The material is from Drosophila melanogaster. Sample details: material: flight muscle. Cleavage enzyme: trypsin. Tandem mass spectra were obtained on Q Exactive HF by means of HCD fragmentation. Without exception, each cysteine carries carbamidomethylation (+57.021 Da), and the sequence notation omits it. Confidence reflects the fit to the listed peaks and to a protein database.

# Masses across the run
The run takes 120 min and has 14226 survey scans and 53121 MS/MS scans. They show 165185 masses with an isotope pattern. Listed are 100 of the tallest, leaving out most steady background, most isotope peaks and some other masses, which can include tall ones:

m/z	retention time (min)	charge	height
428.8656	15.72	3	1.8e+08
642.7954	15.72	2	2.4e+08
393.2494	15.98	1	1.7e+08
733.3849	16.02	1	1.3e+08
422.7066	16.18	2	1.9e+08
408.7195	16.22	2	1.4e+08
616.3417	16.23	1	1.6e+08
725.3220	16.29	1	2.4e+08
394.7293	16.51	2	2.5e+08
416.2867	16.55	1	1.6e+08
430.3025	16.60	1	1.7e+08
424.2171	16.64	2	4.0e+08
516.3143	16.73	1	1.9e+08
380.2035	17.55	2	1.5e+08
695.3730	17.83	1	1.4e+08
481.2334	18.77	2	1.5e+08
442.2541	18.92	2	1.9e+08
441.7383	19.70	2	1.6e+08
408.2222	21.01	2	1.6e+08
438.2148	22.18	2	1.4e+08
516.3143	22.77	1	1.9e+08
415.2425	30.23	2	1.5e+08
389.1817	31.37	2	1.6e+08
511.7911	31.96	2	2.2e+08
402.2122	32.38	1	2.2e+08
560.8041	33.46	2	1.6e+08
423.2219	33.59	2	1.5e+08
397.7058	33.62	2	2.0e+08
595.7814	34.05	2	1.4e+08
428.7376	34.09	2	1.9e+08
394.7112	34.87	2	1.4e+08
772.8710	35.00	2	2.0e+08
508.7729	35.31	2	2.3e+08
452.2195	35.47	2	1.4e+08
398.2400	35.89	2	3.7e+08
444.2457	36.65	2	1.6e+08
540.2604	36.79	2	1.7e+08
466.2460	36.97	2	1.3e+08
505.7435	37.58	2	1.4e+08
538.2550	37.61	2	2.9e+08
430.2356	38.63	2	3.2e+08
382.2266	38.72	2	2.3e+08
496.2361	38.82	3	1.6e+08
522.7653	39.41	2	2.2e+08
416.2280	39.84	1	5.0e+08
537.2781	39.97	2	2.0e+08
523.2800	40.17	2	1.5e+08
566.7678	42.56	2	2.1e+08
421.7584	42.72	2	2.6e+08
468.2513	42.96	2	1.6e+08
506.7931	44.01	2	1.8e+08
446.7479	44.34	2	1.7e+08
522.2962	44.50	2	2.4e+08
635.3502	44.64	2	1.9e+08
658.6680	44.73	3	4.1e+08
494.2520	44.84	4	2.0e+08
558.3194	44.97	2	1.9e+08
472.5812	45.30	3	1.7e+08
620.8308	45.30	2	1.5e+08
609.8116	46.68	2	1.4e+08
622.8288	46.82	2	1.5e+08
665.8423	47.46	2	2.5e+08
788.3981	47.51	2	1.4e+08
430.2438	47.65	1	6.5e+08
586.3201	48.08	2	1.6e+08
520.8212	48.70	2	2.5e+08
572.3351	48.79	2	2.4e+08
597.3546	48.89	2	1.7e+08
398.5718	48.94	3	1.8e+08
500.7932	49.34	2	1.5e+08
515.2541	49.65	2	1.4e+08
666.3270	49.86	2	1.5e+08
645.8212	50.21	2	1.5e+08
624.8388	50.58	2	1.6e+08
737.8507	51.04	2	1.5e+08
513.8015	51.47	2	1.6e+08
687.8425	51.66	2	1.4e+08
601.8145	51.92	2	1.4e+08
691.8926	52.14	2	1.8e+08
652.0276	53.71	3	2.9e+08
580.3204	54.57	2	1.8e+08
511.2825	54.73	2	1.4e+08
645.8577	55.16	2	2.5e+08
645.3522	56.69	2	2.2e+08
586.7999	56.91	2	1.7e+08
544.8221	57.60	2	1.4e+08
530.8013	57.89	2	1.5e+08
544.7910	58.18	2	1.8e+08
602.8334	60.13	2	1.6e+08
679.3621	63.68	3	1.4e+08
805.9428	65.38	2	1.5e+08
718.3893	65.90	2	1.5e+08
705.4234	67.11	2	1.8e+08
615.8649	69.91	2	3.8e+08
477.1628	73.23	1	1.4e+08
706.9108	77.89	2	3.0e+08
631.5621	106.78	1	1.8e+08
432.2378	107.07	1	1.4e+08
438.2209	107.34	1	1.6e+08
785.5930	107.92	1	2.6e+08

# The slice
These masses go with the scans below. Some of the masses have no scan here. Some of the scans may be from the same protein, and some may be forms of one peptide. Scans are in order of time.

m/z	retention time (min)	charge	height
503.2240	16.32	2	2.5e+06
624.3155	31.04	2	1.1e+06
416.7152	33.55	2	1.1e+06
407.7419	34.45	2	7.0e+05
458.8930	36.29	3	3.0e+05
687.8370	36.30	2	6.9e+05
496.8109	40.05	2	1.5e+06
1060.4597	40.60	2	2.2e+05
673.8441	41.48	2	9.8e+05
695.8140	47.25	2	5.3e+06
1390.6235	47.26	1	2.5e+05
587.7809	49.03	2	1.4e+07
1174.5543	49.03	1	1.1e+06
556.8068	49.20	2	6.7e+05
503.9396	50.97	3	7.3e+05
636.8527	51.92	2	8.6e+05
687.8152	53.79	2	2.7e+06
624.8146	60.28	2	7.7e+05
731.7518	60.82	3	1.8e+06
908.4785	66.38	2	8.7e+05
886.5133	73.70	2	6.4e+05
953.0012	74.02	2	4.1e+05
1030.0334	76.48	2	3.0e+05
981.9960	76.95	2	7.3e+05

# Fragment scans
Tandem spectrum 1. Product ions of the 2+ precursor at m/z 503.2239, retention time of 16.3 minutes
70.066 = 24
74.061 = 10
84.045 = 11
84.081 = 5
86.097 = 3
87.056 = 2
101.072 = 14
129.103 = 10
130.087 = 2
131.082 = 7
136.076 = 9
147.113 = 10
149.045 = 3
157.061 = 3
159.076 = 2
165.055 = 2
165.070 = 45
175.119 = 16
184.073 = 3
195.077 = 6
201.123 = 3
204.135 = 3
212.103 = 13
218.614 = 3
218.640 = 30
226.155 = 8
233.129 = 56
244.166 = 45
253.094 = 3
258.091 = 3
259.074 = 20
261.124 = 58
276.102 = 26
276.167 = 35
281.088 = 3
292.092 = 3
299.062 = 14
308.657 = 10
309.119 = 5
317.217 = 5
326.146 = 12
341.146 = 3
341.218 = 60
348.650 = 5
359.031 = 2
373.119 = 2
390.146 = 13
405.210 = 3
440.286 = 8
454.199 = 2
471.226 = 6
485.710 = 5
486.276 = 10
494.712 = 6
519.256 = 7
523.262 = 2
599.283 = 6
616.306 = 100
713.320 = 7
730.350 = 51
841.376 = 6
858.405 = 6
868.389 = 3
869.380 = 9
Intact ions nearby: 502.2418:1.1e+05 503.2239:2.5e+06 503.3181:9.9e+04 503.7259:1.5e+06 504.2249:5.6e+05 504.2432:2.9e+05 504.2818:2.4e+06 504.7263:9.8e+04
Peptide call: M[Oxidation]QNPNETR (secure, 99%)
From: AT11025p (fan, Q9VSD3)
Assignments:
70.066 = 24 P immonium
74.061 = 10 T immonium
84.045 = 11 E-H2O immonium
84.081 = 5 none
86.097 = 3 none
87.056 = 2 N immonium
101.072 = 14 Q immonium
129.103 = 10 none
130.087 = 2 none
131.082 = 7 none
136.076 = 9 none
147.113 = 10 none
149.045 = 3 none
157.061 = 3 none
159.076 = 2 none
165.055 = 2 none
165.070 = 45 none
175.119 = 16 y1
184.073 = 3 none
195.077 = 6 none
201.123 = 3 none
204.135 = 3 none
212.103 = 13 b2-CH4SO
218.614 = 3 none
218.640 = 30 none
226.155 = 8 none
233.129 = 56 none
244.166 = 45 none
253.094 = 3 none
258.091 = 3 b2-H2O
259.074 = 20 b2-NH3
261.124 = 58 none
276.102 = 26 b2
276.167 = 35 y2
281.088 = 3 none
292.092 = 3 none
299.062 = 14 none
308.657 = 10 y5(2+)
309.119 = 5 none
317.217 = 5 none
326.146 = 12 b3-CH4SO
341.146 = 3 PNE internal
341.218 = 60 none
348.650 = 5 none
359.031 = 2 none
373.119 = 2 b3-NH3
390.146 = 13 b3
405.210 = 3 y3
440.286 = 8 none
454.199 = 2 none
471.226 = 6 p-CH4SO(2+)
485.710 = 5 none
486.276 = 10 none
494.712 = 6 p-NH3(2+)
519.256 = 7 y4
523.262 = 2 none
599.283 = 6 y5-NH3
616.306 = 100 y5
713.320 = 7 y6-NH3
730.350 = 51 y6
841.376 = 6 y7-NH3
858.405 = 6 y7
868.389 = 3 none
869.380 = 9 none

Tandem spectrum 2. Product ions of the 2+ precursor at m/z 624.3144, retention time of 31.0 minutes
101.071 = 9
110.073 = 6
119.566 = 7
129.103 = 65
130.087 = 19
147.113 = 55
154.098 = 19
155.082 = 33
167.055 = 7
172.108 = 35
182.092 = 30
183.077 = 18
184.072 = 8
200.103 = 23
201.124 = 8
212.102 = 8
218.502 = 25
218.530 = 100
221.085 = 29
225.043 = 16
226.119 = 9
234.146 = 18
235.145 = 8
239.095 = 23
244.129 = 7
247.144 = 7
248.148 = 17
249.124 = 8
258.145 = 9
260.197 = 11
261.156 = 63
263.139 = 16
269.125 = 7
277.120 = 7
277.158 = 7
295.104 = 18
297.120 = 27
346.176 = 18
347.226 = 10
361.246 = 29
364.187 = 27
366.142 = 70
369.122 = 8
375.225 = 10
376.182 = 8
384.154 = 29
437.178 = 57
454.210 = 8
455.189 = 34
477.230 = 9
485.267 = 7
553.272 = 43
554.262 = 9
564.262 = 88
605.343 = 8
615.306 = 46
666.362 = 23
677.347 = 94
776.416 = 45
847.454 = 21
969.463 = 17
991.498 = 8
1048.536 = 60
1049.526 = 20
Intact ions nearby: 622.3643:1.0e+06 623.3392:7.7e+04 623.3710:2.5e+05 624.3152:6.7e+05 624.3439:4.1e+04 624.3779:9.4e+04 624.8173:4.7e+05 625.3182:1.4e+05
Peptide call: QAGGSAVISTDNK (secure, 99%)
From: AT11025p (fan, Q9VSD3)
Assignments:
101.071 = 9 a1
110.073 = 6 none
119.566 = 7 none
129.103 = 65 y1-H2O
130.087 = 19 y1-NH3
147.113 = 55 y1
154.098 = 19 none
155.082 = 33 none
167.055 = 7 none
172.108 = 35 a2
182.092 = 30 b2-H2O
183.077 = 18 b2-NH3
184.072 = 8 none
200.103 = 23 b2
201.124 = 8 IS internal
212.102 = 8 none
218.502 = 25 none
218.530 = 100 none
221.085 = 29 none
225.043 = 16 none
226.119 = 9 none
234.146 = 18 none
235.145 = 8 none
239.095 = 23 none
244.129 = 7 y2-NH3
247.144 = 7 none
248.148 = 17 none
249.124 = 8 none
258.145 = 9 SAV internal
260.197 = 11 none
261.156 = 63 y2
263.139 = 16 none
269.125 = 7 none
277.120 = 7 none
277.158 = 7 none
295.104 = 18 none
297.120 = 27 b4-NH3
346.176 = 18 none
347.226 = 10 none
361.246 = 29 none
364.187 = 27 none
366.142 = 70 none
369.122 = 8 none
375.225 = 10 none
376.182 = 8 y3
384.154 = 29 b5-NH3
437.178 = 57 none
454.210 = 8 none
455.189 = 34 b6-NH3
477.230 = 9 y4
485.267 = 7 none
553.272 = 43 b7-H2O
554.262 = 9 b7-NH3
564.262 = 88 y5
605.343 = 8 none
615.306 = 46 p-H2O(2+)
666.362 = 23 b8-H2O
677.347 = 94 y6
776.416 = 45 y7
847.454 = 21 y8
969.463 = 17 b11-H2O
991.498 = 8 y10
1048.536 = 60 y11
1049.526 = 20 none

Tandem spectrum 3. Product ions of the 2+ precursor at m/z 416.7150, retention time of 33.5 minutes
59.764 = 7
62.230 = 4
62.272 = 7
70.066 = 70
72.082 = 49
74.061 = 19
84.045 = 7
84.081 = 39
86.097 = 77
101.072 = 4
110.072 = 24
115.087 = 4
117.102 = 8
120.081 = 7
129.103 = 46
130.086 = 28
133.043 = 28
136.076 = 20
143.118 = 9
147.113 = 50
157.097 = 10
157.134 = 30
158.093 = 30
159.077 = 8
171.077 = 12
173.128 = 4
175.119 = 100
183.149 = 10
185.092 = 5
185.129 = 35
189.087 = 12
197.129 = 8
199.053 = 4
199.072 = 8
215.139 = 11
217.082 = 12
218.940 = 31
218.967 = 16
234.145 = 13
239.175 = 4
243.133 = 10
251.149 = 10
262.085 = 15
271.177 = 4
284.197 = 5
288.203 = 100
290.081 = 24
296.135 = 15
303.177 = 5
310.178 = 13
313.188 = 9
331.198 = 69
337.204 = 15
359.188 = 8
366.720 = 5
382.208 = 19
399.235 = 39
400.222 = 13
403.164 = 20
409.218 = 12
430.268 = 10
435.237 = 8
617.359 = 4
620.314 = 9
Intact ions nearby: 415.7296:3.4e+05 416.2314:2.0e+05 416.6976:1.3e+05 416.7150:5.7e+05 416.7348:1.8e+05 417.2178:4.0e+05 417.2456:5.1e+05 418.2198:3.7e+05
Peptide call: CELVPSK (secure, 99%)
From: AT11025p (fan, Q9VSD3)
Assignments:
59.764 = 7 none
62.230 = 4 none
62.272 = 7 none
70.066 = 70 P immonium
72.082 = 49 V immonium
74.061 = 19 none
84.045 = 7 E-H2O immonium
84.081 = 39 K-NH3 immonium
86.097 = 77 L/I immonium
101.072 = 4 none
110.072 = 24 none
115.087 = 4 none
117.102 = 8 none
120.081 = 7 none
129.103 = 46 y1-H2O
130.086 = 28 y1-NH3
133.043 = 28 a1
136.076 = 20 none
143.118 = 9 none
147.113 = 50 y1
157.097 = 10 none
157.134 = 30 none
158.093 = 30 none
159.077 = 8 none
171.077 = 12 none
173.128 = 4 none
175.119 = 100 none
183.149 = 10 none
185.092 = 5 none
185.129 = 35 none
189.087 = 12 none
197.129 = 8 none
199.053 = 4 none
199.072 = 8 none
215.139 = 11 none
217.082 = 12 none
218.940 = 31 none
218.967 = 16 none
234.145 = 13 y2
239.175 = 4 none
243.133 = 10 none
251.149 = 10 none
262.085 = 15 a2
271.177 = 4 none
284.197 = 5 none
288.203 = 100 none
290.081 = 24 b2
296.135 = 15 none
303.177 = 5 none
310.178 = 13 none
313.188 = 9 y3-H2O
331.198 = 69 y3
337.204 = 15 none
359.188 = 8 none
366.720 = 5 none
382.208 = 19 none
399.235 = 39 none
400.222 = 13 none
403.164 = 20 b3
409.218 = 12 none
430.268 = 10 y4
435.237 = 8 none
617.359 = 4 none
620.314 = 9 none

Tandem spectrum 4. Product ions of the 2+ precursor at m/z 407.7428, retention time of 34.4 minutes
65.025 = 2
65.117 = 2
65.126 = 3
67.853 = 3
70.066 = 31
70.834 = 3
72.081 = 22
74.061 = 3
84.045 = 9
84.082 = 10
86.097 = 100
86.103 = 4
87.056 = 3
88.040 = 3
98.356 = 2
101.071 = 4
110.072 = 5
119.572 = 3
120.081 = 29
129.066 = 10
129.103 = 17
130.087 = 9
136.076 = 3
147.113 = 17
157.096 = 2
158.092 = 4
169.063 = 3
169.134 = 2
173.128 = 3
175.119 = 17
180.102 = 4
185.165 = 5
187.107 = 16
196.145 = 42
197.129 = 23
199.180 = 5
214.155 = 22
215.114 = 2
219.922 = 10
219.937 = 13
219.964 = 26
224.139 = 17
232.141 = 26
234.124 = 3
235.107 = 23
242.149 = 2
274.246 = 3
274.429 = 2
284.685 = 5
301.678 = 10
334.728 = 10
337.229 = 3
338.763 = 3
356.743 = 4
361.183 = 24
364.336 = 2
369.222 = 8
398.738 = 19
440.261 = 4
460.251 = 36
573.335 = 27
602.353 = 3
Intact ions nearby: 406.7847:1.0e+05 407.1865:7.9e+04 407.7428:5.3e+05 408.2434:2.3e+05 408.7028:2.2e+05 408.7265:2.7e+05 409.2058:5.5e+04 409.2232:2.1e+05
Peptide call: QIIVEGR (secure, 99%)
From: rRNA methyltransferase 3, mitochondrial (CG14100, Q9VW14)
Assignments:
65.025 = 2 none
65.117 = 2 none
65.126 = 3 none
67.853 = 3 none
70.066 = 31 none
70.834 = 3 none
72.081 = 22 V immonium
74.061 = 3 none
84.045 = 9 E-H2O immonium
84.082 = 10 none
86.097 = 100 L/I immonium
86.103 = 4 none
87.056 = 3 none
88.040 = 3 none
98.356 = 2 none
101.071 = 4 a1
110.072 = 5 none
119.572 = 3 none
120.081 = 29 none
129.066 = 10 none
129.103 = 17 none
130.087 = 9 none
136.076 = 3 none
147.113 = 17 none
157.096 = 2 none
158.092 = 4 y1-NH3
169.063 = 3 none
169.134 = 2 none
173.128 = 3 none
175.119 = 17 y1
180.102 = 4 none
185.165 = 5 none
187.107 = 16 none
196.145 = 42 none
197.129 = 23 none
199.180 = 5 none
214.155 = 22 a2
215.114 = 2 y2-NH3
219.922 = 10 none
219.937 = 13 none
219.964 = 26 none
224.139 = 17 b2-H2O
232.141 = 26 y2
234.124 = 3 none
235.107 = 23 none
242.149 = 2 b2
274.246 = 3 none
274.429 = 2 none
284.685 = 5 none
301.678 = 10 none
334.728 = 10 none
337.229 = 3 none
338.763 = 3 none
356.743 = 4 none
361.183 = 24 y3
364.336 = 2 none
369.222 = 8 none
398.738 = 19 p-H2O(2+)
440.261 = 4 none
460.251 = 36 y4
573.335 = 27 y5
602.353 = 3 none

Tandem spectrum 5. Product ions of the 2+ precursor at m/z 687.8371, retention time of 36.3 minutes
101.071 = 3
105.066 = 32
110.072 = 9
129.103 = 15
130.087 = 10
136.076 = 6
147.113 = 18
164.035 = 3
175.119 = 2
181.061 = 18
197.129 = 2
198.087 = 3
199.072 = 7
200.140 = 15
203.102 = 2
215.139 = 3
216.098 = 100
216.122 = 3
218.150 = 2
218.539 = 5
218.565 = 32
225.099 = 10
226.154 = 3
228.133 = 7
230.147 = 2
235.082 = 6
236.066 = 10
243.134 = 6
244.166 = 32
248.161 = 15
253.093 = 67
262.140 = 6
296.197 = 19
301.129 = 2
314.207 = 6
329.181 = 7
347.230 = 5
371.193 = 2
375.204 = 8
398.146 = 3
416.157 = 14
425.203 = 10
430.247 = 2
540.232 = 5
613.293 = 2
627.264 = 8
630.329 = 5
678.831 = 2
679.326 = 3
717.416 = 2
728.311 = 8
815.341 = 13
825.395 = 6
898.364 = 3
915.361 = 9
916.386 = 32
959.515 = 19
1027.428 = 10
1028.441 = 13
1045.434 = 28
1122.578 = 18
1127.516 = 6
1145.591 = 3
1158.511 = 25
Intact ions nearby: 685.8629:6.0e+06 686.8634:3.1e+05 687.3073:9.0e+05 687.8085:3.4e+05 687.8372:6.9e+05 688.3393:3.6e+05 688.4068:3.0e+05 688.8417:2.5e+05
Peptide call: DHYGGQEQLVTK (secure, 99%)
From: RE07815p (Ugt317A1, Q9W228)
Assignments:
101.071 = 3 Q immonium
105.066 = 32 none
110.072 = 9 H immonium
129.103 = 15 y1-H2O
130.087 = 10 y1-NH3
136.076 = 6 Y immonium
147.113 = 18 y1
164.035 = 3 none
175.119 = 2 none
181.061 = 18 none
197.129 = 2 none
198.087 = 3 none
199.072 = 7 none
200.140 = 15 none
203.102 = 2 none
215.139 = 3 none
216.098 = 100 none
216.122 = 3 none
218.150 = 2 none
218.539 = 5 none
218.565 = 32 none
225.099 = 10 a2
226.154 = 3 none
228.133 = 7 none
230.147 = 2 none
235.082 = 6 b2-H2O
236.066 = 10 none
243.134 = 6 none
244.166 = 32 none
248.161 = 15 y2
253.093 = 67 b2
262.140 = 6 none
296.197 = 19 LVT-H2O internal
301.129 = 2 none
314.207 = 6 LVT internal
329.181 = 7 none
347.230 = 5 y3
371.193 = 2 EQL internal
375.204 = 8 none
398.146 = 3 b3-H2O
416.157 = 14 b3
425.203 = 10 none
430.247 = 2 none
540.232 = 5 none
613.293 = 2 none
627.264 = 8 none
630.329 = 5 y11(2+)
678.831 = 2 p-H2O(2+)
679.326 = 3 p-NH3(2+)
717.416 = 2 y6
728.311 = 8 none
815.341 = 13 none
825.395 = 6 none
898.364 = 3 none
915.361 = 9 b8
916.386 = 32 none
959.515 = 19 y9
1027.428 = 10 none
1028.441 = 13 b9
1045.434 = 28 none
1122.578 = 18 y10
1127.516 = 6 b10
1145.591 = 3 none
1158.511 = 25 none

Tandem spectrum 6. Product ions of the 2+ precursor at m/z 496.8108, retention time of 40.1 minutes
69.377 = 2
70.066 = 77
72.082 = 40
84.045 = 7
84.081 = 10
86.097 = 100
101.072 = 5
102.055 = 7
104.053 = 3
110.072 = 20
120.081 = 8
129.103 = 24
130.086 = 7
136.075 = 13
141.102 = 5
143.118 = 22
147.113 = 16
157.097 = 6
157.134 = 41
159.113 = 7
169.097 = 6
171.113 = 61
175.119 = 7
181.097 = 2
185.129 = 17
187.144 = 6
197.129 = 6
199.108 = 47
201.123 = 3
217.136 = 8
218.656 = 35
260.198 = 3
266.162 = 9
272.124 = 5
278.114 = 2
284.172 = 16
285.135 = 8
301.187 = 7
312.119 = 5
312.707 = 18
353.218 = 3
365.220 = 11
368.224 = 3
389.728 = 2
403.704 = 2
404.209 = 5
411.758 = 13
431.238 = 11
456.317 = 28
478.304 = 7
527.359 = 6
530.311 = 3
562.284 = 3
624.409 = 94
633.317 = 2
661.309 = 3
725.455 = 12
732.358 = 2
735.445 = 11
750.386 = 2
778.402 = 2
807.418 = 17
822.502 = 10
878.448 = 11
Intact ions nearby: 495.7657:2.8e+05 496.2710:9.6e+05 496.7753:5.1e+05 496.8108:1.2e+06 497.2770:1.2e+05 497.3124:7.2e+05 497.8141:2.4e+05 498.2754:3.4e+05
Peptide call: VAPTPAPVIK (secure, 99%)
From: rRNA methyltransferase 3, mitochondrial (CG14100, Q9VW14)
Assignments:
69.377 = 2 none
70.066 = 77 P immonium
72.082 = 40 V immonium
84.045 = 7 none
84.081 = 10 K-NH3 immonium
86.097 = 100 L/I immonium
101.072 = 5 none
102.055 = 7 none
104.053 = 3 none
110.072 = 20 none
120.081 = 8 none
129.103 = 24 y1-H2O
130.086 = 7 y1-NH3
136.075 = 13 none
141.102 = 5 AP-CO internal
143.118 = 22 a2
147.113 = 16 y1
157.097 = 6 none
157.134 = 41 none
159.113 = 7 none
169.097 = 6 AP internal
171.113 = 61 b2
175.119 = 7 none
181.097 = 2 PT-H2O internal
185.129 = 17 none
187.144 = 6 none
197.129 = 6 PV internal
199.108 = 47 PT internal
201.123 = 3 none
217.136 = 8 none
218.656 = 35 none
260.198 = 3 y2
266.162 = 9 none
272.124 = 5 none
278.114 = 2 none
284.172 = 16 none
285.135 = 8 none
301.187 = 7 none
312.119 = 5 none
312.707 = 18 y6(2+)
353.218 = 3 none
365.220 = 11 PAPV internal
368.224 = 3 none
389.728 = 2 none
403.704 = 2 none
404.209 = 5 none
411.758 = 13 y8(2+)
431.238 = 11 none
456.317 = 28 y4
478.304 = 7 PAPVI internal
527.359 = 6 y5
530.311 = 3 none
562.284 = 3 none
624.409 = 94 y6
633.317 = 2 none
661.309 = 3 none
725.455 = 12 y7
732.358 = 2 none
735.445 = 11 none
750.386 = 2 none
778.402 = 2 none
807.418 = 17 none
822.502 = 10 y8
878.448 = 11 none
Probably mixed in: LAGGYVFHK [z=2] - 185.129 (b2); 284.172 (y2); 431.238 (y3); 530.311 (y4); 807.418 (y7); 878.448 (y8)

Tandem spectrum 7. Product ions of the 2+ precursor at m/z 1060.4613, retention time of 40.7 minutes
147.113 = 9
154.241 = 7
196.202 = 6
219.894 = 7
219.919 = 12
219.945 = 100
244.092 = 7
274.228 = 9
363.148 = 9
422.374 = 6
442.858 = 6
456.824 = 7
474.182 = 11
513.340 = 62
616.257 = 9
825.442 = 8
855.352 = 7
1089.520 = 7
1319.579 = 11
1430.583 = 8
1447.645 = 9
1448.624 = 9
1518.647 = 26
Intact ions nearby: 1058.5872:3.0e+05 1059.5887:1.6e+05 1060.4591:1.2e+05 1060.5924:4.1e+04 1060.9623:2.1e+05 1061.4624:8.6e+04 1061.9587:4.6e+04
Peptide call: TEDQQAQDDESCAEPAVVK (probable, 90%)
From: Acinus, isoform A (Acn, Q9VJ12)
Assignments:
147.113 = 9 y1
154.241 = 7 none
196.202 = 6 none
219.894 = 7 none
219.919 = 12 none
219.945 = 100 none
244.092 = 7 DQ internal
274.228 = 9 none
363.148 = 9 none
422.374 = 6 none
442.858 = 6 none
456.824 = 7 none
474.182 = 11 b4
513.340 = 62 y5
616.257 = 9 none
825.442 = 8 none
855.352 = 7 none
1089.520 = 7 y10
1319.579 = 11 y12
1430.583 = 8 none
1447.645 = 9 y13
1448.624 = 9 none
1518.647 = 26 none

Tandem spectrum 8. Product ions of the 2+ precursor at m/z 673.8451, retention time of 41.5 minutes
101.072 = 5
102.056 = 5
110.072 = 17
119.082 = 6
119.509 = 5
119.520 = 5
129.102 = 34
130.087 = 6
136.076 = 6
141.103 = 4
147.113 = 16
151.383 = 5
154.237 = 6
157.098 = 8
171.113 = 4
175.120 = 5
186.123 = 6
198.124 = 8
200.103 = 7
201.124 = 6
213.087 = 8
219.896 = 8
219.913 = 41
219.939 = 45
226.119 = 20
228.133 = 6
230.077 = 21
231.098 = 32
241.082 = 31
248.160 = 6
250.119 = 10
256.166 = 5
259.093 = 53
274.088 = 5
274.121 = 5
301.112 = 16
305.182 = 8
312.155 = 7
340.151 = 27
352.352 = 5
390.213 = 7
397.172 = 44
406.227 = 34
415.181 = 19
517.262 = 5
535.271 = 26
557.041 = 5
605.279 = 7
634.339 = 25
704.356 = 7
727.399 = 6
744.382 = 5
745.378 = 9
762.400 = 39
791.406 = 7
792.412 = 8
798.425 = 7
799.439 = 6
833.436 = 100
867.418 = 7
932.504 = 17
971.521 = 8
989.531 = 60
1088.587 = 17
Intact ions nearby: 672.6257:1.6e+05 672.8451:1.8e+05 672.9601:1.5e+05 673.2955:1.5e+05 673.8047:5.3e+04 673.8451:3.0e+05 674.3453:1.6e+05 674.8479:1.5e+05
Peptide call: EEVGVAQVETGTK (secure, 99%)
From: rRNA methyltransferase 3, mitochondrial (CG14100, Q9VW14)
Assignments:
101.072 = 5 Q immonium
102.056 = 5 a1
110.072 = 17 none
119.082 = 6 none
119.509 = 5 none
119.520 = 5 none
129.102 = 34 y1-H2O
130.087 = 6 y1-NH3
136.076 = 6 none
141.103 = 4 none
147.113 = 16 y1
151.383 = 5 none
154.237 = 6 none
157.098 = 8 VG internal
171.113 = 4 VA internal
175.120 = 5 none
186.123 = 6 none
198.124 = 8 none
200.103 = 7 AQ internal
201.124 = 6 none
213.087 = 8 none
219.896 = 8 none
219.913 = 41 none
219.939 = 45 none
226.119 = 20 none
228.133 = 6 QV internal
230.077 = 21 none
231.098 = 32 a2
241.082 = 31 b2-H2O
248.160 = 6 y2
250.119 = 10 none
256.166 = 5 VGV internal
259.093 = 53 b2
274.088 = 5 none
274.121 = 5 none
301.112 = 16 none
305.182 = 8 y3
312.155 = 7 none
340.151 = 27 b3-H2O
352.352 = 5 none
390.213 = 7 none
397.172 = 44 b4-H2O
406.227 = 34 y4
415.181 = 19 b4
517.262 = 5 y5-H2O
535.271 = 26 y5
557.041 = 5 none
605.279 = 7 none
634.339 = 25 y6
704.356 = 7 none
727.399 = 6 none
744.382 = 5 y7-H2O
745.378 = 9 y7-NH3
762.400 = 39 y7
791.406 = 7 none
792.412 = 8 none
798.425 = 7 none
799.439 = 6 none
833.436 = 100 y8
867.418 = 7 none
932.504 = 17 y9
971.521 = 8 y10-H2O
989.531 = 60 y10
1088.587 = 17 y11

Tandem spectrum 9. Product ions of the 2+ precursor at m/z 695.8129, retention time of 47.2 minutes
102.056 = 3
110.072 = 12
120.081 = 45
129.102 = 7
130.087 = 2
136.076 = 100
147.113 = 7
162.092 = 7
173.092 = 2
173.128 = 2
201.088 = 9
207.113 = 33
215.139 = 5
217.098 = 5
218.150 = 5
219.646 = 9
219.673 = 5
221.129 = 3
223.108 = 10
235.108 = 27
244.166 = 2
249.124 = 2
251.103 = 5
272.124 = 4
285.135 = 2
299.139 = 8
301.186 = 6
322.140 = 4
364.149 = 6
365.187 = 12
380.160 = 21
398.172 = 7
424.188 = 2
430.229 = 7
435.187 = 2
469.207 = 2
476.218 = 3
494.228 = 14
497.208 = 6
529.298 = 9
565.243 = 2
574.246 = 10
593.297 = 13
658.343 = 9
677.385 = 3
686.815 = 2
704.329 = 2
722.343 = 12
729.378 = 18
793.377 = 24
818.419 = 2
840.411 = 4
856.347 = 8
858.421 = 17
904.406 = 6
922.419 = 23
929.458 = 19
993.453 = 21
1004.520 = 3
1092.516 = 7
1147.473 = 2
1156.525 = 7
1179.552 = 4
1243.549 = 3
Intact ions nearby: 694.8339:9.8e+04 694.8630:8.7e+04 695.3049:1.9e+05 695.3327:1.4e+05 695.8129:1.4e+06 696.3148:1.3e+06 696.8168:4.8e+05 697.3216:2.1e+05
Peptide call: FSYAEAEVEM[Oxidation]AK (secure, 99%)
From: NADH:ubiquinone oxidoreductase subunit V3 (NdufV3, Q9VZ01)
Assignments:
102.056 = 3 E immonium
110.072 = 12 none
120.081 = 45 F immonium
129.102 = 7 y1-H2O
130.087 = 2 y1-NH3
136.076 = 100 Y immonium
147.113 = 7 y1
162.092 = 7 none
173.092 = 2 AE-CO internal
173.128 = 2 none
201.088 = 9 AE internal
207.113 = 33 a2
215.139 = 5 none
217.098 = 5 b2-H2O
218.150 = 5 y2
219.646 = 9 none
219.673 = 5 none
221.129 = 3 none
223.108 = 10 SY-CO internal
235.108 = 27 b2
244.166 = 2 none
249.124 = 2 none
251.103 = 5 SY internal
272.124 = 4 AEA internal
285.135 = 2 none
299.139 = 8 none
301.186 = 6 y3-CH4SO
322.140 = 4 SYA internal
364.149 = 6 YAE internal
365.187 = 12 y3
380.160 = 21 b3-H2O
398.172 = 7 b3
424.188 = 2 none
430.229 = 7 y4-CH4SO
435.187 = 2 YAEA internal
469.207 = 2 b4
476.218 = 3 y4-H2O
494.228 = 14 y4
497.208 = 6 none
529.298 = 9 y5-CH4SO
565.243 = 2 none
574.246 = 10 none
593.297 = 13 y5
658.343 = 9 y6-CH4SO
677.385 = 3 none
686.815 = 2 p-H2O(2+)
704.329 = 2 y6-H2O
722.343 = 12 y6
729.378 = 18 y7-CH4SO
793.377 = 24 y7
818.419 = 2 none
840.411 = 4 none
856.347 = 8 none
858.421 = 17 y8-CH4SO
904.406 = 6 y8-H2O
922.419 = 23 y8
929.458 = 19 y9-CH4SO
993.453 = 21 y9
1004.520 = 3 none
1092.516 = 7 y10-CH4SO
1147.473 = 2 none
1156.525 = 7 y10
1179.552 = 4 y11-CH4SO
1243.549 = 3 y11

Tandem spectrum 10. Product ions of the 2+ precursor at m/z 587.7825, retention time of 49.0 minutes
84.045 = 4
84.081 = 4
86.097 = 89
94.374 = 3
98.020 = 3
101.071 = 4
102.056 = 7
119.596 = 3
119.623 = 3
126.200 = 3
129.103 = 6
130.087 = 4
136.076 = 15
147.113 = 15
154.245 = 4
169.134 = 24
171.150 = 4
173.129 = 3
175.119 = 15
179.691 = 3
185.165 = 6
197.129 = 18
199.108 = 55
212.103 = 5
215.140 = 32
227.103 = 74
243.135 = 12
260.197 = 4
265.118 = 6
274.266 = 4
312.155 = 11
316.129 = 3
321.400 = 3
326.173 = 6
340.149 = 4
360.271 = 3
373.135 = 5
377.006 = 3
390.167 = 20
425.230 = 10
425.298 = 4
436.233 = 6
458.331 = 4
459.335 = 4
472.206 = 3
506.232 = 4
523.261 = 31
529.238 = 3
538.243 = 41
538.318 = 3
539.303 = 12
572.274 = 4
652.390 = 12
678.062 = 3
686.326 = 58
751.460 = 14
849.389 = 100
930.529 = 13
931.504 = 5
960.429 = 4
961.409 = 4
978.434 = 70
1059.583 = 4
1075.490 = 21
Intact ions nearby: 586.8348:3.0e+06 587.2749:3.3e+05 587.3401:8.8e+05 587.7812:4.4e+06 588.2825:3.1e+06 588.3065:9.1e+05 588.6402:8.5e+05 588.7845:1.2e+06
Peptide call: VPEYYSFNR (secure, 99%)
From: NADH:ubiquinone oxidoreductase subunit V3 (NdufV3, Q9VZ01)
Assignments:
84.045 = 4 E-H2O immonium
84.081 = 4 none
86.097 = 89 none
94.374 = 3 none
98.020 = 3 none
101.071 = 4 none
102.056 = 7 E immonium
119.596 = 3 none
119.623 = 3 none
126.200 = 3 none
129.103 = 6 none
130.087 = 4 none
136.076 = 15 Y immonium
147.113 = 15 none
154.245 = 4 none
169.134 = 24 a2
171.150 = 4 none
173.129 = 3 none
175.119 = 15 y1
179.691 = 3 none
185.165 = 6 none
197.129 = 18 b2
199.108 = 55 PE-CO internal
212.103 = 5 none
215.140 = 32 none
227.103 = 74 PE internal
243.135 = 12 none
260.197 = 4 none
265.118 = 6 none
274.266 = 4 none
312.155 = 11 none
316.129 = 3 none
321.400 = 3 none
326.173 = 6 b3
340.149 = 4 none
360.271 = 3 none
373.135 = 5 none
377.006 = 3 none
390.167 = 20 PEY internal
425.230 = 10 none
425.298 = 4 none
436.233 = 6 y3
458.331 = 4 none
459.335 = 4 none
472.206 = 3 none
506.232 = 4 y4-NH3
523.261 = 31 y4
529.238 = 3 y8-H2O(2+)
538.243 = 41 y8(2+)
538.318 = 3 none
539.303 = 12 none
572.274 = 4 none
652.390 = 12 none
678.062 = 3 none
686.326 = 58 y5
751.460 = 14 none
849.389 = 100 y6
930.529 = 13 none
931.504 = 5 none
960.429 = 4 y7-H2O
961.409 = 4 y7-NH3
978.434 = 70 y7
1059.583 = 4 none
1075.490 = 21 y8

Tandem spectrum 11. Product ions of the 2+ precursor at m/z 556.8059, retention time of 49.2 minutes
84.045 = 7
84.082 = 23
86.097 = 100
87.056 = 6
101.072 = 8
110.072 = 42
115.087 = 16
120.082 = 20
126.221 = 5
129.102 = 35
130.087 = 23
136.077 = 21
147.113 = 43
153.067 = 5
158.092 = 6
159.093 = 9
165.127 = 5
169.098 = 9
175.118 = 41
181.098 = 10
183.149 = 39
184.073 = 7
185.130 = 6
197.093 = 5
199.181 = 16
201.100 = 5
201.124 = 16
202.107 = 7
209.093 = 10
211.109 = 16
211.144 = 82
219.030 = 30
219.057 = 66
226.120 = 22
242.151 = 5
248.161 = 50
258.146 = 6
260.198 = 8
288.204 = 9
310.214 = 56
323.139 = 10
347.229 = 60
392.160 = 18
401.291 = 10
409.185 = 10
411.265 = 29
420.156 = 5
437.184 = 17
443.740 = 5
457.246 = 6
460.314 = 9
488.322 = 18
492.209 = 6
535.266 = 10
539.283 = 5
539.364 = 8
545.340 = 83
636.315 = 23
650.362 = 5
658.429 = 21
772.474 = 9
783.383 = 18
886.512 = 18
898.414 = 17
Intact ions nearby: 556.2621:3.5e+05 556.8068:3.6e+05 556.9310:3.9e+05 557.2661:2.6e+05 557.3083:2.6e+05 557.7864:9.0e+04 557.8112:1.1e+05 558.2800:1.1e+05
Peptide call: EPNNLGSIIR (secure, 99%)
From: rRNA methyltransferase 3, mitochondrial (CG14100, Q9VW14)
Assignments:
84.045 = 7 E-H2O immonium
84.082 = 23 none
86.097 = 100 L/I immonium
87.056 = 6 N immonium
101.072 = 8 none
110.072 = 42 none
115.087 = 16 none
120.082 = 20 none
126.221 = 5 none
129.102 = 35 none
130.087 = 23 none
136.077 = 21 none
147.113 = 43 none
153.067 = 5 none
158.092 = 6 y1-NH3
159.093 = 9 none
165.127 = 5 none
169.098 = 9 none
175.118 = 41 y1
181.098 = 10 none
183.149 = 39 none
184.073 = 7 none
185.130 = 6 none
197.093 = 5 none
199.181 = 16 none
201.100 = 5 none
201.124 = 16 none
202.107 = 7 none
209.093 = 10 b2-H2O
211.109 = 16 none
211.144 = 82 none
219.030 = 30 none
219.057 = 66 none
226.120 = 22 none
242.151 = 5 none
248.161 = 50 none
258.146 = 6 LGS internal
260.198 = 8 none
288.204 = 9 y2
310.214 = 56 none
323.139 = 10 b3-H2O
347.229 = 60 none
392.160 = 18 none
401.291 = 10 y3
409.185 = 10 none
411.265 = 29 none
420.156 = 5 none
437.184 = 17 b4-H2O
443.740 = 5 none
457.246 = 6 none
460.314 = 9 none
488.322 = 18 y4
492.209 = 6 none
535.266 = 10 none
539.283 = 5 none
539.364 = 8 none
545.340 = 83 y5
636.315 = 23 none
650.362 = 5 none
658.429 = 21 y6
772.474 = 9 y7
783.383 = 18 none
886.512 = 18 y8
898.414 = 17 none

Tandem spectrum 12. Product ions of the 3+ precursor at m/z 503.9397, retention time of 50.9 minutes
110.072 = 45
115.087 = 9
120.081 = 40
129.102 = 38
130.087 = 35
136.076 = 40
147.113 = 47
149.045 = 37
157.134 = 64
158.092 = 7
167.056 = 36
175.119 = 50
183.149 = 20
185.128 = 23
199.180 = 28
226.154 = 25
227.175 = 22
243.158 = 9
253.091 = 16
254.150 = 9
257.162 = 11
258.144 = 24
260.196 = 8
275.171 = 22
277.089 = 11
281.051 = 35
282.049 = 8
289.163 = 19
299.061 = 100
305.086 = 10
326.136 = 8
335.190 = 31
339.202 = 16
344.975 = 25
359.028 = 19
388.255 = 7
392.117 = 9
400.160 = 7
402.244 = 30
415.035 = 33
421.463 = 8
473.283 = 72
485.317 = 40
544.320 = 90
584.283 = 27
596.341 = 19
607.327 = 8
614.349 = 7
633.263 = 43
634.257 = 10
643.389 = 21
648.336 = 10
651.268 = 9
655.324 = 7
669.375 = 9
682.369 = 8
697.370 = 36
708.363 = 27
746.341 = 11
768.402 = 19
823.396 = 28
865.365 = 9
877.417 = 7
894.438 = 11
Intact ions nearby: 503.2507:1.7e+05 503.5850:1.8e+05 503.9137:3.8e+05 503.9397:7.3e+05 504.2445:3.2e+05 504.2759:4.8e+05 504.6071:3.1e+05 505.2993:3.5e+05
Peptide call: ALDHFLAQEPIQK (secure, 99%)
From: RE07815p (Ugt317A1, Q9W228)
Assignments:
110.072 = 45 H immonium
115.087 = 9 none
120.081 = 40 F immonium
129.102 = 38 y1-H2O
130.087 = 35 y1-NH3
136.076 = 40 none
147.113 = 47 y1
149.045 = 37 none
157.134 = 64 a2
158.092 = 7 none
167.056 = 36 none
175.119 = 50 none
183.149 = 20 none
185.128 = 23 b2
199.180 = 28 none
226.154 = 25 none
227.175 = 22 none
243.158 = 9 y4(2+)
253.091 = 16 none
254.150 = 9 none
257.162 = 11 y2-H2O
258.144 = 24 y2-NH3
260.196 = 8 none
275.171 = 22 y2
277.089 = 11 none
281.051 = 35 none
282.049 = 8 none
289.163 = 19 none
299.061 = 100 none
305.086 = 10 none
326.136 = 8 none
335.190 = 31 none
339.202 = 16 PIQ internal
344.975 = 25 none
359.028 = 19 none
388.255 = 7 y3
392.117 = 9 none
400.160 = 7 DHF internal
402.244 = 30 none
415.035 = 33 none
421.463 = 8 none
473.283 = 72 none
485.317 = 40 none
544.320 = 90 none
584.283 = 27 b5
596.341 = 19 y5-H2O
607.327 = 8 none
614.349 = 7 y5
633.263 = 43 none
634.257 = 10 none
643.389 = 21 none
648.336 = 10 none
651.268 = 9 none
655.324 = 7 none
669.375 = 9 a6
682.369 = 8 none
697.370 = 36 b6
708.363 = 27 none
746.341 = 11 none
768.402 = 19 b7
823.396 = 28 none
865.365 = 9 none
877.417 = 7 none
894.438 = 11 none

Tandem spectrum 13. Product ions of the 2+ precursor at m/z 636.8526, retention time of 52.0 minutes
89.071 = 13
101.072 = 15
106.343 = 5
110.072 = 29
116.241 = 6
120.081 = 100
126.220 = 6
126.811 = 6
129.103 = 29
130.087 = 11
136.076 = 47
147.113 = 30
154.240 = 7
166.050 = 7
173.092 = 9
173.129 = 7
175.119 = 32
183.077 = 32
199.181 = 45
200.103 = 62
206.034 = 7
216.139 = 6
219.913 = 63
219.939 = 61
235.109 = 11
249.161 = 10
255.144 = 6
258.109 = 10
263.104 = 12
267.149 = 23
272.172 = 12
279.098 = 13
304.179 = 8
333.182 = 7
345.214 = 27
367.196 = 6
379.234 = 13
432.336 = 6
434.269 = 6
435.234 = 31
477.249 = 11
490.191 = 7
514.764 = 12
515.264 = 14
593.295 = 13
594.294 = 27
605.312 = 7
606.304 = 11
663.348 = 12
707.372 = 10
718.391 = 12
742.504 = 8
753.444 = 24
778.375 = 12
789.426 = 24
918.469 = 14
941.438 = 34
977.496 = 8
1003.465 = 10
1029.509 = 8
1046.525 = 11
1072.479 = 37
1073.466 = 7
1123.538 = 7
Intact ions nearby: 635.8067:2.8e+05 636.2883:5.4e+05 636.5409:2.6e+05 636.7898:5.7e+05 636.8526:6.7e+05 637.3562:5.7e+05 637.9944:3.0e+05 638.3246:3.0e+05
Peptide call: LIQEALQCGLK (secure, 99%)
From: rRNA methyltransferase 3, mitochondrial (CG14100, Q9VW14)
Assignments:
89.071 = 13 none
101.072 = 15 Q immonium
106.343 = 5 none
110.072 = 29 none
116.241 = 6 none
120.081 = 100 none
126.220 = 6 none
126.811 = 6 none
129.103 = 29 y1-H2O
130.087 = 11 y1-NH3
136.076 = 47 none
147.113 = 30 y1
154.240 = 7 none
166.050 = 7 none
173.092 = 9 none
173.129 = 7 none
175.119 = 32 none
183.077 = 32 none
199.181 = 45 a2
200.103 = 62 none
206.034 = 7 none
216.139 = 6 none
219.913 = 63 none
219.939 = 61 none
235.109 = 11 none
249.161 = 10 none
255.144 = 6 none
258.109 = 10 none
263.104 = 12 none
267.149 = 23 none
272.172 = 12 none
279.098 = 13 none
304.179 = 8 none
333.182 = 7 none
345.214 = 27 none
367.196 = 6 none
379.234 = 13 none
432.336 = 6 none
434.269 = 6 none
435.234 = 31 none
477.249 = 11 y4
490.191 = 7 none
514.764 = 12 y9-H2O(2+)
515.264 = 14 y9-H2O(2+) isotope
593.295 = 13 none
594.294 = 27 none
605.312 = 7 y5
606.304 = 11 none
663.348 = 12 none
707.372 = 10 none
718.391 = 12 y6
742.504 = 8 none
753.444 = 24 none
778.375 = 12 none
789.426 = 24 y7
918.469 = 14 y8
941.438 = 34 none
977.496 = 8 none
1003.465 = 10 none
1029.509 = 8 y9-NH3
1046.525 = 11 y9
1072.479 = 37 none
1073.466 = 7 none
1123.538 = 7 none

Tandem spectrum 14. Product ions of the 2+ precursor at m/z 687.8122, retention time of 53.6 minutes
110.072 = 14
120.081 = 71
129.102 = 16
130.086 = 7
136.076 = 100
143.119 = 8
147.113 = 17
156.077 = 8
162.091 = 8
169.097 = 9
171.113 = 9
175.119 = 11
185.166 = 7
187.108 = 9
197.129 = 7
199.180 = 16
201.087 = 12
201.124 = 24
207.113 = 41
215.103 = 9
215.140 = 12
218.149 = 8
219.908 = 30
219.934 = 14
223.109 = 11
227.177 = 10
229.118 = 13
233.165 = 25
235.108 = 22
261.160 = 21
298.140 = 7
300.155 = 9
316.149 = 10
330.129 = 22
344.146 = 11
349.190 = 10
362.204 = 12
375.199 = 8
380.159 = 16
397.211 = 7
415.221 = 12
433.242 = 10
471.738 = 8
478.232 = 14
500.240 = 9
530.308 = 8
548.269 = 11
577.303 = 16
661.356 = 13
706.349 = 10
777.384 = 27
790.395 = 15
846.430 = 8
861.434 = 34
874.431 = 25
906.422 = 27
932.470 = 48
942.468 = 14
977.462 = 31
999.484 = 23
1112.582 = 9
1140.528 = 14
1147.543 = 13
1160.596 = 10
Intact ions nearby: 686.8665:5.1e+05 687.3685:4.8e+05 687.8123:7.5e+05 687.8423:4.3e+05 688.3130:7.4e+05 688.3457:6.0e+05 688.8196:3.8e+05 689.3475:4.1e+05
Compared with scan 9, the neutral mass is about 16.00 Da lighter. Recurring here: that scan's b2, y1 and y2. Moved by the same mass: scan 9's y3 to 349.190, y4 to 478.232, y5 to 577.303, y6 to 706.349, y7 to 777.384.
Peptide call: FSYAEAEVEMAK (probable, 90%)
From: NADH:ubiquinone oxidoreductase subunit V3 (NdufV3, Q9VZ01)
Assignments:
110.072 = 14 none
120.081 = 71 F immonium
129.102 = 16 y1-H2O
130.086 = 7 y1-NH3
136.076 = 100 Y immonium
143.119 = 8 none
147.113 = 17 y1
156.077 = 8 none
162.091 = 8 none
169.097 = 9 none
171.113 = 9 none
175.119 = 11 none
185.166 = 7 none
187.108 = 9 none
197.129 = 7 none
199.180 = 16 none
201.087 = 12 AE internal
201.124 = 24 y2-NH3
207.113 = 41 a2
215.103 = 9 none
215.140 = 12 none
218.149 = 8 y2
219.908 = 30 none
219.934 = 14 none
223.109 = 11 none
227.177 = 10 none
229.118 = 13 EV internal
233.165 = 25 none
235.108 = 22 b2
261.160 = 21 none
298.140 = 7 none
300.155 = 9 AEV internal
316.149 = 10 none
330.129 = 22 EAE internal
344.146 = 11 none
349.190 = 10 y3
362.204 = 12 none
375.199 = 8 none
380.159 = 16 b3-H2O
397.211 = 7 none
415.221 = 12 none
433.242 = 10 none
471.738 = 8 none
478.232 = 14 y4
500.240 = 9 none
530.308 = 8 none
548.269 = 11 none
577.303 = 16 y5
661.356 = 13 none
706.349 = 10 y6
777.384 = 27 y7
790.395 = 15 none
846.430 = 8 none
861.434 = 34 none
874.431 = 25 none
906.422 = 27 y8
932.470 = 48 none
942.468 = 14 none
977.462 = 31 y9
999.484 = 23 none
1112.582 = 9 none
1140.528 = 14 y10
1147.543 = 13 none
1160.596 = 10 none

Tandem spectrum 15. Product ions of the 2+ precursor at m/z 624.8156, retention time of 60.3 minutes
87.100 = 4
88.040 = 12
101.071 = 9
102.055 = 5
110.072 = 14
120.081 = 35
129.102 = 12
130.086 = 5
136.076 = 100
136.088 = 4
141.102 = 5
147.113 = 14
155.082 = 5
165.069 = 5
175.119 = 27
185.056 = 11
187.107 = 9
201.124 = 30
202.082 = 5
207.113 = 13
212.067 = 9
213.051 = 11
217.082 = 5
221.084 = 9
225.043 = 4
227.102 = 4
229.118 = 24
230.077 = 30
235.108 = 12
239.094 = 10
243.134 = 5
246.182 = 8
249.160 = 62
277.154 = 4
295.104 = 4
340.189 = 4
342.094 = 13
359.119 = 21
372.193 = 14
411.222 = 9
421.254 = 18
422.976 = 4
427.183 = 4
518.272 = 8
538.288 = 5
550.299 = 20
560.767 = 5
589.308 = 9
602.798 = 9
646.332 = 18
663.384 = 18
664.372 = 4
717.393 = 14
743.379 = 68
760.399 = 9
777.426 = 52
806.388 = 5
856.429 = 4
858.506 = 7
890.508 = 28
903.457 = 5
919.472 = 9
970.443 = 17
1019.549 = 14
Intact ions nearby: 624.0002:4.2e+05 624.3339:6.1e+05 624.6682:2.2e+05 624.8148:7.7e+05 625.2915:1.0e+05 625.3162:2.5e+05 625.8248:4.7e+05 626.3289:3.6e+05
Peptide call: DNELNLEFVR (secure, 99%)
From: rRNA methyltransferase 3, mitochondrial (CG14100, Q9VW14)
Assignments:
87.100 = 4 none
88.040 = 12 a1
101.071 = 9 none
102.055 = 5 E immonium
110.072 = 14 none
120.081 = 35 F immonium
129.102 = 12 none
130.086 = 5 none
136.076 = 100 none
136.088 = 4 none
141.102 = 5 none
147.113 = 14 none
155.082 = 5 none
165.069 = 5 none
175.119 = 27 y1
185.056 = 11 none
187.107 = 9 none
201.124 = 30 none
202.082 = 5 a2
207.113 = 13 none
212.067 = 9 b2-H2O
213.051 = 11 b2-NH3
217.082 = 5 none
221.084 = 9 none
225.043 = 4 none
227.102 = 4 none
229.118 = 24 none
230.077 = 30 b2
235.108 = 12 none
239.094 = 10 none
243.134 = 5 none
246.182 = 8 none
249.160 = 62 none
277.154 = 4 none
295.104 = 4 none
340.189 = 4 none
342.094 = 13 b3-NH3
359.119 = 21 b3
372.193 = 14 none
411.222 = 9 none
421.254 = 18 y3
422.976 = 4 none
427.183 = 4 none
518.272 = 8 none
538.288 = 5 none
550.299 = 20 y4
560.767 = 5 none
589.308 = 9 none
602.798 = 9 none
646.332 = 18 none
663.384 = 18 y5
664.372 = 4 none
717.393 = 14 none
743.379 = 68 none
760.399 = 9 y6-NH3
777.426 = 52 y6
806.388 = 5 none
856.429 = 4 none
858.506 = 7 none
890.508 = 28 y7
903.457 = 5 none
919.472 = 9 none
970.443 = 17 none
1019.549 = 14 y8

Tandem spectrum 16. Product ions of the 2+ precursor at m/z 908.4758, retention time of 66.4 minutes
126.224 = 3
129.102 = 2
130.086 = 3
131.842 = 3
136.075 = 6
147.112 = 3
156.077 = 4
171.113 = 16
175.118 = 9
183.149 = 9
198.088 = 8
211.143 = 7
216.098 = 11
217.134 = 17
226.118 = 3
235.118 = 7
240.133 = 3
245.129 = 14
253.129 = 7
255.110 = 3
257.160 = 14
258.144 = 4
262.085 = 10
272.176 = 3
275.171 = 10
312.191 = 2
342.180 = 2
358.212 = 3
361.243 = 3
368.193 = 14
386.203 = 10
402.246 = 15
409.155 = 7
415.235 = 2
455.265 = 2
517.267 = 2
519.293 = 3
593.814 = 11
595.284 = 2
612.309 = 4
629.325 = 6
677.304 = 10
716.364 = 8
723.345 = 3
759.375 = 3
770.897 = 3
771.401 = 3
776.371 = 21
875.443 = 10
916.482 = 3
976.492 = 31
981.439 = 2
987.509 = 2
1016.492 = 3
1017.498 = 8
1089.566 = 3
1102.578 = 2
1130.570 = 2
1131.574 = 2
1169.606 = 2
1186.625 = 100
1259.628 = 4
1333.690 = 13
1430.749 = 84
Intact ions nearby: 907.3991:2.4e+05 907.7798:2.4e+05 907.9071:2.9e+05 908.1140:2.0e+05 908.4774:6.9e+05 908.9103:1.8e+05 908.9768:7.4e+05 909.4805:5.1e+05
Peptide call: LGSQPFPITVVCDNIR (secure, 99%)
From: rRNA methyltransferase 3, mitochondrial (CG14100, Q9VW14)
Assignments:
126.224 = 3 none
129.102 = 2 none
130.086 = 3 none
131.842 = 3 none
136.075 = 6 none
147.112 = 3 none
156.077 = 4 none
171.113 = 16 b2
175.118 = 9 y1
183.149 = 9 PI-CO internal
198.088 = 8 SQ-H2O internal
211.143 = 7 PI internal
216.098 = 11 SQ internal
217.134 = 17 PF-CO internal
226.118 = 3 QP internal
235.118 = 7 none
240.133 = 3 b3-H2O
245.129 = 14 PF internal
253.129 = 7 none
255.110 = 3 none
257.160 = 14 none
258.144 = 4 b3
262.085 = 10 none
272.176 = 3 none
275.171 = 10 none
312.191 = 2 PIT internal
342.180 = 2 PFP internal
358.212 = 3 FPI internal
361.243 = 3 none
368.193 = 14 b4-H2O
386.203 = 10 b4
402.246 = 15 y3
409.155 = 7 none
415.235 = 2 none
455.265 = 2 PFPI internal
517.267 = 2 y4
519.293 = 3 none
593.814 = 11 y10(2+)
595.284 = 2 none
612.309 = 4 b6-H2O
629.325 = 6 none
677.304 = 10 y5
716.364 = 8 none
723.345 = 3 none
759.375 = 3 none
770.897 = 3 y13-H2O(2+)
771.401 = 3 y13-NH3(2+)
776.371 = 21 y6
875.443 = 10 y7
916.482 = 3 none
976.492 = 31 y8
981.439 = 2 none
987.509 = 2 none
1016.492 = 3 none
1017.498 = 8 none
1089.566 = 3 y9
1102.578 = 2 none
1130.570 = 2 none
1131.574 = 2 none
1169.606 = 2 y10-NH3
1186.625 = 100 y10
1259.628 = 4 none
1333.690 = 13 y11
1430.749 = 84 y12

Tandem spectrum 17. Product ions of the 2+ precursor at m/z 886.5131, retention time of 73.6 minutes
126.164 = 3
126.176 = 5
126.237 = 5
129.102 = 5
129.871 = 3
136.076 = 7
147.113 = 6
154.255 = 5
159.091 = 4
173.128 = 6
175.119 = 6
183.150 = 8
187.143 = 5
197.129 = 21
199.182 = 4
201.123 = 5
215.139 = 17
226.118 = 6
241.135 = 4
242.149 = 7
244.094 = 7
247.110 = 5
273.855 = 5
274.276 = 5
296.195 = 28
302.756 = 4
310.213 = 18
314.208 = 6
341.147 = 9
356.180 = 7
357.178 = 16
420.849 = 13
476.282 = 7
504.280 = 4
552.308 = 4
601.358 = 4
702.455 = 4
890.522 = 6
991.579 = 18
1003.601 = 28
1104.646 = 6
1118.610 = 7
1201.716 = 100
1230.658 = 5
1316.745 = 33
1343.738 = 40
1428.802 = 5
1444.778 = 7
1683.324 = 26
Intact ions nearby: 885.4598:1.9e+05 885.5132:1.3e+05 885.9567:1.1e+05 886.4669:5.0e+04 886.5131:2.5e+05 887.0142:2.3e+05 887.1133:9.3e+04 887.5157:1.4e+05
Peptide call: LTLQDPLTSTLLTTVR (secure, 99%)
From: rRNA methyltransferase 3, mitochondrial (CG14100, Q9VW14)
Assignments:
126.164 = 3 none
126.176 = 5 none
126.237 = 5 none
129.102 = 5 none
129.871 = 3 none
136.076 = 7 none
147.113 = 6 none
154.255 = 5 none
159.091 = 4 none
173.128 = 6 TV-CO internal
175.119 = 6 y1
183.150 = 8 none
187.143 = 5 a2
197.129 = 21 b2-H2O
199.182 = 4 none
201.123 = 5 TV internal
215.139 = 17 b2
226.118 = 6 none
241.135 = 4 none
242.149 = 7 LQ internal
244.094 = 7 QD internal
247.110 = 5 none
273.855 = 5 none
274.276 = 5 none
296.195 = 28 none
302.756 = 4 none
310.213 = 18 b3-H2O
314.208 = 6 none
341.147 = 9 QDP internal
356.180 = 7 none
357.178 = 16 LQD internal
420.849 = 13 none
476.282 = 7 y4
504.280 = 4 none
552.308 = 4 none
601.358 = 4 y11(2+)
702.455 = 4 y6
890.522 = 6 y8
991.579 = 18 y9
1003.601 = 28 none
1104.646 = 6 y10
1118.610 = 7 none
1201.716 = 100 y11
1230.658 = 5 none
1316.745 = 33 y12
1343.738 = 40 none
1428.802 = 5 none
1444.778 = 7 y13
1683.324 = 26 none

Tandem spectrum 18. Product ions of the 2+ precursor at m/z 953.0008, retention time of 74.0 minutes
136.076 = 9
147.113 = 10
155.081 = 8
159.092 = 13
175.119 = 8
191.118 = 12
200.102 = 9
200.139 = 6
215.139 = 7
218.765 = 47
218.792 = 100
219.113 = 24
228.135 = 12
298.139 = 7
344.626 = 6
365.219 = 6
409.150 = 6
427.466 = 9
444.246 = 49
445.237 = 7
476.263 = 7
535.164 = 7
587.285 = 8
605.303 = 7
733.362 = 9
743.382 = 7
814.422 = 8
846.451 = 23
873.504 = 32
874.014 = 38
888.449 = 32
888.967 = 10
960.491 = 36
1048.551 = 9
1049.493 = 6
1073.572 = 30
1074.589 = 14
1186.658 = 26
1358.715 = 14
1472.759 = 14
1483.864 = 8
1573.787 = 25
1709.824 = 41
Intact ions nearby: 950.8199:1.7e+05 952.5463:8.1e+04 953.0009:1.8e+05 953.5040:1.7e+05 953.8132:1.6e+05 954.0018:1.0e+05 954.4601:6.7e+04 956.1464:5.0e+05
Peptide call: AFLTNGDLLNLQEGIMR (secure, 99%)
From: RE07815p (Ugt317A1, Q9W228)
Assignments:
136.076 = 9 none
147.113 = 10 none
155.081 = 8 none
159.092 = 13 none
175.119 = 8 y1
191.118 = 12 a2
200.102 = 9 none
200.139 = 6 none
215.139 = 7 none
218.765 = 47 none
218.792 = 100 none
219.113 = 24 b2
228.135 = 12 none
298.139 = 7 none
344.626 = 6 none
365.219 = 6 none
409.150 = 6 none
427.466 = 9 none
444.246 = 49 none
445.237 = 7 none
476.263 = 7 y4
535.164 = 7 none
587.285 = 8 b6-NH3
605.303 = 7 y5
733.362 = 9 y6
743.382 = 7 none
814.422 = 8 b8-H2O
846.451 = 23 y7
873.504 = 32 none
874.014 = 38 none
888.449 = 32 none
888.967 = 10 none
960.491 = 36 y8
1048.551 = 9 none
1049.493 = 6 none
1073.572 = 30 y9
1074.589 = 14 none
1186.658 = 26 y10
1358.715 = 14 y12
1472.759 = 14 y13
1483.864 = 8 none
1573.787 = 25 y14
1709.824 = 41 none

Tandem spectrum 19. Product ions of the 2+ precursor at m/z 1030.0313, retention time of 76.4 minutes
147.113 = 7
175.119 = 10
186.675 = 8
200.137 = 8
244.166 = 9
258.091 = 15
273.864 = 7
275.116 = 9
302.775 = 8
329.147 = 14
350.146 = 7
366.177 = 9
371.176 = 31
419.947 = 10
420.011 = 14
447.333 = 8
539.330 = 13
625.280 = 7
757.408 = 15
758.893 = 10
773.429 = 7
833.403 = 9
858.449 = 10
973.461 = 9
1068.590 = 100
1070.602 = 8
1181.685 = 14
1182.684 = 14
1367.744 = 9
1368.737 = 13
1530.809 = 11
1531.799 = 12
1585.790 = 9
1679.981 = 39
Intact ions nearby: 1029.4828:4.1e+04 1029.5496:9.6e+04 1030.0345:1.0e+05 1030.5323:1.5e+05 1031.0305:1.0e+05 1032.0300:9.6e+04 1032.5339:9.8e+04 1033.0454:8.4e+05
Peptide call: GTPCIYWLPLTPEAIAEK (probable, 90%)
From: Acinus, isoform A (Acn, Q9VJ12)
Assignments:
147.113 = 7 y1
175.119 = 10 none
186.675 = 8 none
200.137 = 8 none
244.166 = 9 none
258.091 = 15 none
273.864 = 7 none
275.116 = 9 none
302.775 = 8 none
329.147 = 14 none
350.146 = 7 none
366.177 = 9 none
371.176 = 31 PCI internal
419.947 = 10 none
420.011 = 14 none
447.333 = 8 none
539.330 = 13 none
625.280 = 7 none
757.408 = 15 y7
758.893 = 10 none
773.429 = 7 none
833.403 = 9 PCIYWL internal
858.449 = 10 y8
973.461 = 9 b8-H2O
1068.590 = 100 y10
1070.602 = 8 none
1181.685 = 14 y11
1182.684 = 14 y11 isotope
1367.744 = 9 y12
1368.737 = 13 y12 isotope
1530.809 = 11 y13
1531.799 = 12 none
1585.790 = 9 none
1679.981 = 39 none

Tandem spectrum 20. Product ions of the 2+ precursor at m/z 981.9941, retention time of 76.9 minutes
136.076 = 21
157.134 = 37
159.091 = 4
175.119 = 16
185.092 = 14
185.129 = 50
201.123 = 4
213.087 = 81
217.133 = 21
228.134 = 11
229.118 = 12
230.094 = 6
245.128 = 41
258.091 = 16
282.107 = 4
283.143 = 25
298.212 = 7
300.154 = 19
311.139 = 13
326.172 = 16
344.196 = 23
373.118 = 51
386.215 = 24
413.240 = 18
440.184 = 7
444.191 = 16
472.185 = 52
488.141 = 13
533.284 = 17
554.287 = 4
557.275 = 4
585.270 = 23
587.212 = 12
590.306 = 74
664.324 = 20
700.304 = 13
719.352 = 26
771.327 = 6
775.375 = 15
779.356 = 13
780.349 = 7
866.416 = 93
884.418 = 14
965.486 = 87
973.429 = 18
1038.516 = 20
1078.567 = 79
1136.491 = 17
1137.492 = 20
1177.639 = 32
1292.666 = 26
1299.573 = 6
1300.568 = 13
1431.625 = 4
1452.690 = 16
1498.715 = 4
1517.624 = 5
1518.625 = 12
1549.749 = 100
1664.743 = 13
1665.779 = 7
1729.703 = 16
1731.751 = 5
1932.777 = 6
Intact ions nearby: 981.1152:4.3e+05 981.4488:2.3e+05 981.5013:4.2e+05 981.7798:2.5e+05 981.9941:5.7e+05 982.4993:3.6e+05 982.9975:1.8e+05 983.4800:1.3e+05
Peptide call: LALDPCDVIVFEGPFNR selected as M+1 (secure, 99%)
From: AT11025p (fan, Q9VSD3)
Assignments:
136.076 = 21 none
157.134 = 37 a2
159.091 = 4 none
175.119 = 16 y1
185.092 = 14 DP-CO internal
185.129 = 50 b2
201.123 = 4 LD-CO internal
213.087 = 81 DP internal
217.133 = 21 PF-CO internal
228.134 = 11 none
229.118 = 12 LD internal
230.094 = 6 PC-CO internal
245.128 = 41 PF internal
258.091 = 16 PC internal
282.107 = 4 none
283.143 = 25 none
298.212 = 7 b3
300.154 = 19 ALD internal
311.139 = 13 none
326.172 = 16 LDP internal
344.196 = 23 none
373.118 = 51 DPC internal
386.215 = 24 none
413.240 = 18 b4
440.184 = 7 none
444.191 = 16 none
472.185 = 52 PCDV internal
488.141 = 13 DPCD internal
533.284 = 17 y4
554.287 = 4 none
557.275 = 4 none
585.270 = 23 PCDVI internal
587.212 = 12 none
590.306 = 74 y5
664.324 = 20 none
700.304 = 13 none
719.352 = 26 y6
771.327 = 6 none
775.375 = 15 y13(2+)
779.356 = 13 none
780.349 = 7 none
866.416 = 93 y7
884.418 = 14 b8
965.486 = 87 y8
973.429 = 18 none
1038.516 = 20 none
1078.567 = 79 y9
1136.491 = 17 none
1137.492 = 20 none
1177.639 = 32 y10
1292.666 = 26 y11
1299.573 = 6 none
1300.568 = 13 none
1431.625 = 4 none
1452.690 = 16 y12
1498.715 = 4 none
1517.624 = 5 none
1518.625 = 12 none
1549.749 = 100 y13
1664.743 = 13 none
1665.779 = 7 none
1729.703 = 16 none
1731.751 = 5 none
1932.777 = 6 none

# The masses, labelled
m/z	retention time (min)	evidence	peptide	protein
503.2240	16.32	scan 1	M[Oxidation]QNPNETR	fan
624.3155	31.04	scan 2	QAGGSAVISTDNK	fan
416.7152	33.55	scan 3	CELVPSK	fan
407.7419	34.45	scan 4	QIIVEGR	CG14100
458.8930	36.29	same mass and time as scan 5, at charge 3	DHYGGQEQLVTK	Ugt317A1
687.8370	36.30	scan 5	DHYGGQEQLVTK	Ugt317A1
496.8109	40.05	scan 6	VAPTPAPVIK	CG14100
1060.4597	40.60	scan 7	TEDQQAQDDESCAEPAVVK	Acn
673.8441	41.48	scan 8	EEVGVAQVETGTK	CG14100
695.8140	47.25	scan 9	FSYAEAEVEM[Oxidation]AK	NdufV3
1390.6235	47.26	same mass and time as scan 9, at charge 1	FSYAEAEVEM[Oxidation]AK	NdufV3
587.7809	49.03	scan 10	VPEYYSFNR	NdufV3
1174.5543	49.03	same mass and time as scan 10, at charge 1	VPEYYSFNR	NdufV3
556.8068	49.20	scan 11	EPNNLGSIIR	CG14100
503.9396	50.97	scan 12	ALDHFLAQEPIQK	Ugt317A1
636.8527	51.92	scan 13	LIQEALQCGLK	CG14100
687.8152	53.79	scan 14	FSYAEAEVEMAK	NdufV3
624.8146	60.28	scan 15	DNELNLEFVR	CG14100
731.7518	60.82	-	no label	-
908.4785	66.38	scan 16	LGSQPFPITVVCDNIR	CG14100
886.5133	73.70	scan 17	LTLQDPLTSTLLTTVR	CG14100
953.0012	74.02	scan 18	AFLTNGDLLNLQEGIMR	Ugt317A1
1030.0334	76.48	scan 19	GTPCIYWLPLTPEAIAEK	Acn
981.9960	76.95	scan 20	LALDPCDVIVFEGPFNR selected as M+1	fan

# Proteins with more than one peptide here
- Scans 1, 2, 3 and 20: 4 peptides of AT11025p (fan, Q9VSD3). These scans cover residues 9-25, 109-116, 122-128 and 134-146 of its 218 residues.
- Scans 4, 6, 8, 11, 13, 15, 16 and 17: 8 peptides of rRNA methyltransferase 3, mitochondrial (CG14100, Q9VW14). These scans cover residues 94-129, 139-145, 147-157, 174-186 and 229-254 of its 407 residues.
- Scans 5, 12 and 18: 3 peptides of RE07815p (Ugt317A1, Q9W228). These scans cover residues 117-129, 222-233 and 368-384 of its 529 residues.
- Scans 7 and 19: 2 peptides of Acinus, isoform A (Acn, Q9VJ12). These scans cover residues 143-161 and 666-683 of its 739 residues.
- Scans 9, 10 and 14: 2 peptides of NADH:ubiquinone oxidoreductase subunit V3 (NdufV3, Q9VZ01). These scans cover residues 79-99 of its 109 residues.